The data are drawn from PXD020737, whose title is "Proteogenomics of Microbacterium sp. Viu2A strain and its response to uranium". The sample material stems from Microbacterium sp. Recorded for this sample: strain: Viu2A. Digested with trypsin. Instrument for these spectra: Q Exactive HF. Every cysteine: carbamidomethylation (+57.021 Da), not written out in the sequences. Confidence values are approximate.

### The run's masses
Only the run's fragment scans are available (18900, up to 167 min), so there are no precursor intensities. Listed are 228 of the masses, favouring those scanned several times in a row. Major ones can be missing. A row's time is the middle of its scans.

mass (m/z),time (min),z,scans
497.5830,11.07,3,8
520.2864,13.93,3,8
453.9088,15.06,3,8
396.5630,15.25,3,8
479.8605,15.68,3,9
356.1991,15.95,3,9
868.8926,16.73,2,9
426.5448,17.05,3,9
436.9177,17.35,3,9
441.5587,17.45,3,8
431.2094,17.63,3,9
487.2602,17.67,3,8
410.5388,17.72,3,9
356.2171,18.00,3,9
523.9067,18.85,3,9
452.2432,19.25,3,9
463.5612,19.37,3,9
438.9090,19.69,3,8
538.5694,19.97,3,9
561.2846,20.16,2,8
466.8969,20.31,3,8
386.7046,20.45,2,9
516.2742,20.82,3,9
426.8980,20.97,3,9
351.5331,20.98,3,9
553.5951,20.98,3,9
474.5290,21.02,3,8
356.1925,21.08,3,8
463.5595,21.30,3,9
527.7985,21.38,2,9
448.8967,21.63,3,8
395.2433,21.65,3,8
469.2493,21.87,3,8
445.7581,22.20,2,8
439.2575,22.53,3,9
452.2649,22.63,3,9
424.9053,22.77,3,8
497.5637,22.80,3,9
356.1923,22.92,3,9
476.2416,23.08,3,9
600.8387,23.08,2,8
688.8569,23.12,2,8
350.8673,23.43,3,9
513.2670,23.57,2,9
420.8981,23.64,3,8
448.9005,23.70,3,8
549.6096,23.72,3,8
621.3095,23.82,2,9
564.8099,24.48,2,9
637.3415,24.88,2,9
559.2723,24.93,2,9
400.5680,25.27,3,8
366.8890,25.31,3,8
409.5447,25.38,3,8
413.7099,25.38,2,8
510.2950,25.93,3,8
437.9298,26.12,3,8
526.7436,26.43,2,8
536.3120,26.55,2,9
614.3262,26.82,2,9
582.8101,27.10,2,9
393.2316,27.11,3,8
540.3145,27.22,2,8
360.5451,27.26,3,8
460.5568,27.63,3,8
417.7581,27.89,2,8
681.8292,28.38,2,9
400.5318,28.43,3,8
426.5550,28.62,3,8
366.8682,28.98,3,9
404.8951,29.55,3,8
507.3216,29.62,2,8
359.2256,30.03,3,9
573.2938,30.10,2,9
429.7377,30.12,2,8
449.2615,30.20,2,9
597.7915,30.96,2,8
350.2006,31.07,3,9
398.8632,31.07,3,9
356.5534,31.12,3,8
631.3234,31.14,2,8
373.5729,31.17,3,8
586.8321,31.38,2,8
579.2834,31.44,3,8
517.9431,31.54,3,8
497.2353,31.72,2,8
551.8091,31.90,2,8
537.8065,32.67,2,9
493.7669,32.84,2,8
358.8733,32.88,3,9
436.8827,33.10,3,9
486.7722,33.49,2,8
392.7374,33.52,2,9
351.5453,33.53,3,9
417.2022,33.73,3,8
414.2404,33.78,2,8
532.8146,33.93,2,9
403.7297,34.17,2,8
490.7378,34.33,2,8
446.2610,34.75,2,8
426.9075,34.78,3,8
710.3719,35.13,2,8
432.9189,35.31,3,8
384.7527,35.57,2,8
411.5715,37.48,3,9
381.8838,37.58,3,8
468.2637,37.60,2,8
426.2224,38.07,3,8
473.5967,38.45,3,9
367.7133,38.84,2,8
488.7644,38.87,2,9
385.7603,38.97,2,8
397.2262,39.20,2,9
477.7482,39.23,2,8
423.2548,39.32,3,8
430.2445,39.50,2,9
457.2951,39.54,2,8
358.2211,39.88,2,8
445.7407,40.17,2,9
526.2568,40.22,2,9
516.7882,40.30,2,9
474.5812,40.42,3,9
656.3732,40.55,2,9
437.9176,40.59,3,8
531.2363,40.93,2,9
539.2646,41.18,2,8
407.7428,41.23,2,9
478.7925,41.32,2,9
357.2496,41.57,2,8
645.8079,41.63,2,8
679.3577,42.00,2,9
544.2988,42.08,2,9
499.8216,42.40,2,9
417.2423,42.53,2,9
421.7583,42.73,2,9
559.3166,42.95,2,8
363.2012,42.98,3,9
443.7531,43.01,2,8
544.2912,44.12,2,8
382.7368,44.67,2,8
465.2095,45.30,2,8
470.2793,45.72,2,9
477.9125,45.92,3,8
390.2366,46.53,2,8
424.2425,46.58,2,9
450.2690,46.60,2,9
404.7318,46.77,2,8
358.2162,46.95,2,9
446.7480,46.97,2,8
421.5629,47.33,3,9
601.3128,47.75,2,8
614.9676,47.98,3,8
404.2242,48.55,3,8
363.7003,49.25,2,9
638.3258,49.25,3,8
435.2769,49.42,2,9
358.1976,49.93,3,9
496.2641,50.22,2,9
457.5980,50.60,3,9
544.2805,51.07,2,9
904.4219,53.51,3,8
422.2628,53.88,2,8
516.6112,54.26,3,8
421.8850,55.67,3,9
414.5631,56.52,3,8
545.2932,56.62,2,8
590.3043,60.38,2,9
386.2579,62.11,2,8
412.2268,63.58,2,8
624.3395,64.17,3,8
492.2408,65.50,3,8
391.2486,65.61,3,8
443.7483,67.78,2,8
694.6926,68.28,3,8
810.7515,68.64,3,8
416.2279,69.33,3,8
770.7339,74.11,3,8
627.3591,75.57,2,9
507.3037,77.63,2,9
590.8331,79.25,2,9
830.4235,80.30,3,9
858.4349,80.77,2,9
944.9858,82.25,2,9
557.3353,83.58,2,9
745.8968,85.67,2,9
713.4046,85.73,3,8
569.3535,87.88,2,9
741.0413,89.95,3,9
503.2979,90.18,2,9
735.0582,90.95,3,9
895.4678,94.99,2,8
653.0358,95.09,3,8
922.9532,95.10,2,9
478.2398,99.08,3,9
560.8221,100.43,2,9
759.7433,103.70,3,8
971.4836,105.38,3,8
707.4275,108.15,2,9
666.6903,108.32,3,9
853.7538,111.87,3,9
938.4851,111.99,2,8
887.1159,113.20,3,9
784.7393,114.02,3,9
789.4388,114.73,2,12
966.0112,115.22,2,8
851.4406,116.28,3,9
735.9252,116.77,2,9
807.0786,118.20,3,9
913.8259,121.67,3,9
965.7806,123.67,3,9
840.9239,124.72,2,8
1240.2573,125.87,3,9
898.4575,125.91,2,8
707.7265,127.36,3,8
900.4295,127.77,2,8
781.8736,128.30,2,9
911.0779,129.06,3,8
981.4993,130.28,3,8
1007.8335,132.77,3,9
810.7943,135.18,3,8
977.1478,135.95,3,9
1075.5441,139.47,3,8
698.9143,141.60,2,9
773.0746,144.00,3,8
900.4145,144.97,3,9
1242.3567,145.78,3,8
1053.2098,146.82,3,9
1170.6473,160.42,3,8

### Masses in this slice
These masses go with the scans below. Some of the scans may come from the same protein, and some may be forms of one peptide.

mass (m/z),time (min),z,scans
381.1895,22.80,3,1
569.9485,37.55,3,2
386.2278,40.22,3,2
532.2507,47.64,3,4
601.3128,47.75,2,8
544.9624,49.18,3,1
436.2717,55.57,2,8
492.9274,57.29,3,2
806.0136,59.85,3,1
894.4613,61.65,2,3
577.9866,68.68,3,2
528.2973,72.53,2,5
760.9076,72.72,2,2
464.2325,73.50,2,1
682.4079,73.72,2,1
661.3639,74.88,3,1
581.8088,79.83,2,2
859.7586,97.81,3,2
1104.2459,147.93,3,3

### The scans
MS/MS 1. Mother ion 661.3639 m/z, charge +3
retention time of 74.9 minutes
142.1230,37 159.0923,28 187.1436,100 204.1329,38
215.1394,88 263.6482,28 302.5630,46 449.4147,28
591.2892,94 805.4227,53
Assigned peaks:
mz,ion
204.1329,y2 +GK
591.2892,y6
805.4227,y8 +TL
215.1394,b2 +LT
187.1436,a2
159.0923,imm(W)
Potential peptides:
#1 LTGVEKHDIALTLGSGWGK	tentative, 60%

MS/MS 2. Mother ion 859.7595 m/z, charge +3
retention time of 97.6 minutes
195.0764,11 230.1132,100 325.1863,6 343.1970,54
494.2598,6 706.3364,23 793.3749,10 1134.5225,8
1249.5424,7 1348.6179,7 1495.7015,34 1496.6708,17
Assigned peaks:
mz,ion
494.2598,y4
706.3364,y6 +PD
793.3749,y7 +S
1134.5225,y10 +FGH
1249.5424,y11 +D
1348.6179,y12 +V
1495.7015,y13 +F
230.1132,b2 +TQ
343.1970,b3 +L
325.1863,b3-H2O
Potential peptides:
#1 TQLVSGATGPAVFVDFGHSPDAFEK	good, 90%

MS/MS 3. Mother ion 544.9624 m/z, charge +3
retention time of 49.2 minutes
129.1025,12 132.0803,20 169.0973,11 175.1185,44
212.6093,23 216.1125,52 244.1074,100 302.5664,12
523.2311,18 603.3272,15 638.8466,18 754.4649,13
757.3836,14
Assigned peaks:
mz,ion
175.1185,y1 +R
754.4649,y7
603.3272,y11++
638.8466,y12++ +A
244.1074,b2 +GW
216.1125,a2
169.0973,internal AP
Potential peptides:
#1 GWLAAHQDAAPALRR	good, 90%

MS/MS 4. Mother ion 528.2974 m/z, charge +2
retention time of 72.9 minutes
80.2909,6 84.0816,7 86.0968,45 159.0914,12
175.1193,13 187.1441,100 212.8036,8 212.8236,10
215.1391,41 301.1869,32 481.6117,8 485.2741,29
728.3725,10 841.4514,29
Assigned peaks:
mz,ion
301.1869,y3 +PGK
485.2741,y5 +PS
728.3725,y7 +GW
841.4514,y8 +I
215.1391,b2 +TI
187.1441,a2
84.0816,imm(K-NH3)
86.0968,imm(L/I)
159.0914,imm(W)
Potential peptides:
#1 TIIGWPSPGK	good, 90%

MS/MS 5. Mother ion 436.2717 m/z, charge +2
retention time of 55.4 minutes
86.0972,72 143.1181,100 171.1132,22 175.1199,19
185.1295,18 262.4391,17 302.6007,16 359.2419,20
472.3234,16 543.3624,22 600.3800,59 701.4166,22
Assigned peaks:
mz,ion
175.1199,y1 +R
359.2419,y3 +LA
472.3234,y4 +I
543.3624,y5 +A
600.3800,y6 +G
171.1132,b2 +GL
143.1181,a2
185.1295,internal AI
86.0972,imm(L/I)
Potential peptides:
#1 GLTGAILAR	firm, 99%

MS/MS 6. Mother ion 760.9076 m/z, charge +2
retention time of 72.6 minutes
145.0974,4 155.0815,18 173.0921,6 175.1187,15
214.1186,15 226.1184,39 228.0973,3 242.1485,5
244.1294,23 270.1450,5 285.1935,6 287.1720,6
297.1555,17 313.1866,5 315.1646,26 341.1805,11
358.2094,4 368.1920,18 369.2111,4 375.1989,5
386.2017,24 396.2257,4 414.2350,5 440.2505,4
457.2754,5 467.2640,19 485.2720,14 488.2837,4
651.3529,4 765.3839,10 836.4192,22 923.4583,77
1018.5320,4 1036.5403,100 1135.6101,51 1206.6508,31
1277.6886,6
Assigned peaks:
mz,ion
175.1187,y1 +R
375.1989,y3 +AE
488.2837,y4 +I
651.3529,y5 +Y
765.3839,y6 +N
836.4192,y7 +A
923.4583,y8 +S
1036.5403,y9 +L
1135.6101,y10 +V
1206.6508,y11 +A
1277.6886,y12 +A
173.0921,b2 +AT
244.1294,b3 +A
315.1646,b4 +A
386.2017,b5 +A
485.2720,b6 +V
1018.5320,y9-H2O
155.0815,b2-H2O
226.1184,b3-H2O
297.1555,b4-H2O
368.1920,b5-H2O
467.2640,b6-H2O
145.0974,a2
287.1720,a4
358.2094,a5
457.2754,a6
214.1186,internal AAA
242.1485,internal AAV
313.1866,internal AAAV
Potential peptides:
#1 ATAAAVLSANYIAER	firm, 99%

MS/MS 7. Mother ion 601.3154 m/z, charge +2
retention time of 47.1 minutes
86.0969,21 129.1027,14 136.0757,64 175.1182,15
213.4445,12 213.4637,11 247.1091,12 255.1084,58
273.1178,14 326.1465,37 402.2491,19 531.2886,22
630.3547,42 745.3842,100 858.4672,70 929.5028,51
Assigned peaks:
mz,ion
175.1182,y1 +R
402.2491,y4 +GAV
531.2886,y5 +E
630.3547,y6 +V
745.3842,y7 +D
858.4672,y8 +I
929.5028,y9 +A
273.1178,b3 +NGT
255.1084,b3-H2O
326.1465,b4-H2O
86.0969,imm(L/I)
Potential peptides:
#1 NGTAIDVEGAVR	firm, 99%

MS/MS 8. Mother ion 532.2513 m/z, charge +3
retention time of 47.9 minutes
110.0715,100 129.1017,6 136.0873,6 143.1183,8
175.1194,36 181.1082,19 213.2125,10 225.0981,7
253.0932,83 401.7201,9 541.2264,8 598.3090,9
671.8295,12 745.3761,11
Assigned peaks:
mz,ion
175.1194,y1 +R
401.7201,y6++
671.8295,y11++
253.0932,b2 +HD
225.0981,a2
541.2264,internal PNDVD
110.0715,imm(H)
Potential peptides:
#1 HDPNDVDWLGRDR	good, 90%

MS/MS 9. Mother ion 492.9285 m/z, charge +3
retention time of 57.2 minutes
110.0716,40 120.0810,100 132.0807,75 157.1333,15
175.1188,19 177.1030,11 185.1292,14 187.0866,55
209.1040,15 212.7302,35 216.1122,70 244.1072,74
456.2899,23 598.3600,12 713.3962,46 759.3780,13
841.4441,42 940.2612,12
Relative to scan 3, this peptide measures about 156.10 Da lighter. Shared peaks include that scan's b2 and y1. Moved by the same mass: that scan's y7 to 598.3600 (y6 here).
Assigned peaks:
mz,ion
175.1188,y1 +R
456.2899,y4 +PAL
598.3600,y6 +AA
713.3962,y7 +D
841.4441,y8 +Q
244.1072,b2 +GW
216.1122,a2
157.1333,internal LA-CO
185.1292,internal LA
209.1040,internal AH
110.0716,imm(H)
Potential peptides:
#1 GWLAAHQDAAPALR	good, 90%

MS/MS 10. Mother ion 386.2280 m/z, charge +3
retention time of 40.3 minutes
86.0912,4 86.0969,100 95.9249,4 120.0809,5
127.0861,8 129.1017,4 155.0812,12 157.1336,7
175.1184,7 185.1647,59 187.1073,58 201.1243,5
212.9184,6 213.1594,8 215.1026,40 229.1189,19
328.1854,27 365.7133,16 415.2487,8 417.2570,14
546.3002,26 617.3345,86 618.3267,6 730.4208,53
Assigned peaks:
mz,ion
175.1184,y1 +R
417.2570,y3 +KN
546.3002,y4 +E
617.3345,y5 +A
730.4208,y6 +L
365.7133,y6++
415.2487,y7++ +V
213.1594,b2 +VL
328.1854,b3 +D
185.1647,a2
187.1073,internal DV-CO
201.1243,internal LD-CO
215.1026,internal DV
229.1189,internal LD
86.0969,imm(L/I)
Potential peptides:
#1 VLDVLAEKNR	firm, 99%

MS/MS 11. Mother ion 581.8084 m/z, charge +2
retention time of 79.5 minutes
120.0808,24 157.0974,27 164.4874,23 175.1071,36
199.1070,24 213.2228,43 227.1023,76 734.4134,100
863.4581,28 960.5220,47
Assigned peaks:
mz,ion
734.4134,y6
863.4581,y7 +E
960.5220,y8 +P
175.1071,a2
199.1070,internal TP
227.1023,internal PE
120.0808,imm(F)
Potential peptides:
#1 TTPEFLEGLR	good, 90%

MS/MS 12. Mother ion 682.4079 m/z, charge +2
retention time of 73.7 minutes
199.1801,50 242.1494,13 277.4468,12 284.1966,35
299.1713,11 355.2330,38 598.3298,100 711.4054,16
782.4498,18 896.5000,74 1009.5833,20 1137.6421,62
Assigned peaks:
mz,ion
598.3298,y6
711.4054,y7 +L
782.4498,y8 +A
896.5000,y9 +N
1009.5833,y10 +I
1137.6421,y12 +GA
284.1966,b3 +LIG
355.2330,b4 +A
199.1801,a2
242.1494,internal IGA
299.1713,internal AIN
Potential peptides:
#1 LIGAINALPSAPAR	firm, 99%

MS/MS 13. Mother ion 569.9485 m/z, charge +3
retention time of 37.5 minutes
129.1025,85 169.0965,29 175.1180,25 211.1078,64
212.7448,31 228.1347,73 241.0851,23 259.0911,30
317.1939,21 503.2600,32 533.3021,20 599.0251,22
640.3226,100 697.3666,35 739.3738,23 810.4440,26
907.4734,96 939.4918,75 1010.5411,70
Assigned peaks:
mz,ion
175.1180,y1 +R
317.1939,y3 +AA
503.2600,y5 +AD
640.3226,y6 +H
739.3738,y7 +V
907.4734,y9 +PA
228.1347,b2 +VQ
211.1078,b2-NH3
169.0965,internal PA
259.0911,internal EE
Potential peptides:
#1 VQEELSDPAVHADAAR	good, 90%

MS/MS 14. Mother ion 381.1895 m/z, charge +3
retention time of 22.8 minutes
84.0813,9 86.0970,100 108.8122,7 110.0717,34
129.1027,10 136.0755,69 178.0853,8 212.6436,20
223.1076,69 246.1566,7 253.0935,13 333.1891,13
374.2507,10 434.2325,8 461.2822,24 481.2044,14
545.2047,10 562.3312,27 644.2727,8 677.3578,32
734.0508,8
Assigned peaks: none
Potential peptides: none found

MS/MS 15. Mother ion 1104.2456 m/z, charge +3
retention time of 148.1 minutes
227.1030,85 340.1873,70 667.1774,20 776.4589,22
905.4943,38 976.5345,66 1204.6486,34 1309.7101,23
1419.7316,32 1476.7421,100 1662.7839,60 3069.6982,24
Assigned peaks:
mz,ion
776.4589,y7
905.4943,y8 +E
976.5345,y9 +A
1204.6486,y11 +DL
1419.7316,y14 +GSA
1476.7421,y15 +G
1309.7101,b14
227.1030,internal PE
340.1873,internal ELP
Potential peptides:
#1 AASGQVINALAAELPELWGGSADLAESNLTTIK	tentative, 60%

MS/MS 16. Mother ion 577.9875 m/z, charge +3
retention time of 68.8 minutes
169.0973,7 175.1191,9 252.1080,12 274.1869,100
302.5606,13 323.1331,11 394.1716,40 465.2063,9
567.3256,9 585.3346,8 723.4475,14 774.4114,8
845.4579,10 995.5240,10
Assigned peaks:
mz,ion
175.1191,y1 +R
274.1869,y2 +V
252.1080,b2 +HN
Potential peptides:
#1 HNVIPERAEALIDVR	tentative, 60%

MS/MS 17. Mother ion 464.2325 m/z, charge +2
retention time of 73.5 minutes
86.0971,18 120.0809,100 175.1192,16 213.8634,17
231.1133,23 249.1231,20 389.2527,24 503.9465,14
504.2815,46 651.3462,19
Assigned peaks:
mz,ion
175.1192,y1 +R
389.2527,y3 +TL
504.2815,y4 +D
651.3462,y5 +F
249.1231,a2
86.0971,imm(L/I)
120.0809,imm(F)
Potential peptides:
#1 EFFDTLR	firm, 99%

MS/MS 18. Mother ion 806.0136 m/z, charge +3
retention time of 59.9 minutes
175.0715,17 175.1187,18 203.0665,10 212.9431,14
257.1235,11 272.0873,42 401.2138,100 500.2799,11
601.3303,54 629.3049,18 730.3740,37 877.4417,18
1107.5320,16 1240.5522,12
Assigned peaks:
mz,ion
175.1187,y1 +R
401.2138,y3 +PE
500.2799,y4 +V
601.3303,y5 +T
730.3740,y6 +E
877.4417,y7 +F
1107.5320,y9 +TE
203.0665,b2 +DS
272.0873,b3-H2O
175.0715,a2
Potential peptides:
#1 DSSYTVEHAMGETEFETVPER as its M+2 isotope	good, 90%

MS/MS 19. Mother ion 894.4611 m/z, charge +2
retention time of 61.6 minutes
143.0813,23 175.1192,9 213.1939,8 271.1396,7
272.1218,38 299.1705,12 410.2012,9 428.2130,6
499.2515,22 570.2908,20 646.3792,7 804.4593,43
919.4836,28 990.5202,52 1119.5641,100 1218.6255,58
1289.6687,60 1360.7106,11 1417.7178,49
Assigned peaks:
mz,ion
175.1192,y1 +R
646.3792,y6
804.4593,y8 +GT
919.4836,y9 +D
990.5202,y10 +A
1119.5641,y11 +E
1218.6255,y12 +V
1289.6687,y13 +A
1360.7106,y14 +A
1417.7178,y15 +G
143.0813,b2 +AA
272.1218,b3 +E
428.2130,b5 +VG
499.2515,b6 +A
570.2908,b7 +A
410.2012,b5-H2O
299.1705,internal VGAA
Potential peptides:
#1 AAEVGAAVEADGTTASIVR	firm, 99%

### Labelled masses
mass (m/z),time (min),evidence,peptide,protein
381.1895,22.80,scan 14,unknown,-
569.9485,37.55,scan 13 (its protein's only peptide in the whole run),VQEELSDPAVHADAAR,prfA (rests on one peptide)
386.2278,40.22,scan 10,VLDVLAEKNR,rplX
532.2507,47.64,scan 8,HDPNDVDWLGRDR,Transketolase (A0AAD4A0F8)
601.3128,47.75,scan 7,NGTAIDVEGAVR,carB
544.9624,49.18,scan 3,GWLAAHQDAAPALRR,pepN
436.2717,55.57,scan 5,GLTGAILAR,ndk
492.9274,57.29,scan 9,GWLAAHQDAAPALR,pepN
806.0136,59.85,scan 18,DSSYTVEHAMGETEFETVPER as its M+2 isotope,Iron siderophore-binding protein (A0A4Y4B727)
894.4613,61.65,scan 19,AAEVGAAVEADGTTASIVR,Iron siderophore-binding protein (A0A4Y4B727)
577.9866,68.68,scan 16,HNVIPERAEALIDVR (uncertain),"M20/M25/M40 family metallo-hydrolase (A0ACD4BAY0), if the peptide is right"
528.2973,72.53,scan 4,TIIGWPSPGK,Transketolase (A0AAD4A0F8)
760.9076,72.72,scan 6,ATAAAVLSANYIAER,gcvP
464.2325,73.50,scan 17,EFFDTLR,gcvP
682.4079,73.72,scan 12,LIGAINALPSAPAR,TIGR00730 family Rossman fold protein (A0AAJ5V9K5)
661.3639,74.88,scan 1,LTGVEKHDIALTLGSGWGK (uncertain),"Purine-nucleoside phosphorylase (A0ACD4BA13), if the peptide is right"
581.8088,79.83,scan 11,TTPEFLEGLR,GntR family transcriptional regulator (A0AAJ6AP43)
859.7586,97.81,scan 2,TQLVSGATGPAVFVDFGHSPDAFEK,murE
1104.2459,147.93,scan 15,AASGQVINALAAELPELWGGSADLAESNLTTIK (uncertain),"Transketolase (A0AAD4A0F8), if the peptide is right"

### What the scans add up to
- Scans 3 and 9: 2 peptides of Aminopeptidase N (pepN, A0AAD4A065, Microbacterium maritypicum). These scans cover residues 814-828 of its 850 residues.
- Scans 4 and 8: 2 peptides of Transketolase (F6W70_09390, A0AAD4A0F8, Microbacterium maritypicum). These scans cover residues 53-65 and 260-269 of its 703 residues. Scan 15 may belong here too.
- Scans 6 and 17: 2 peptides of Glycine dehydrogenase (decarboxylating) (gcvP, A0AAJ5SK22, Microbacterium maritypicum). These scans cover residues 410-416 and 806-820 of its 985 residues.
- Scans 18 and 19: 2 peptides of Iron siderophore-binding protein (MLI01_24830, A0A4Y4B727, Microbacterium maritypicum). These scans cover residues 44-64 and 186-204 of its 318 residues.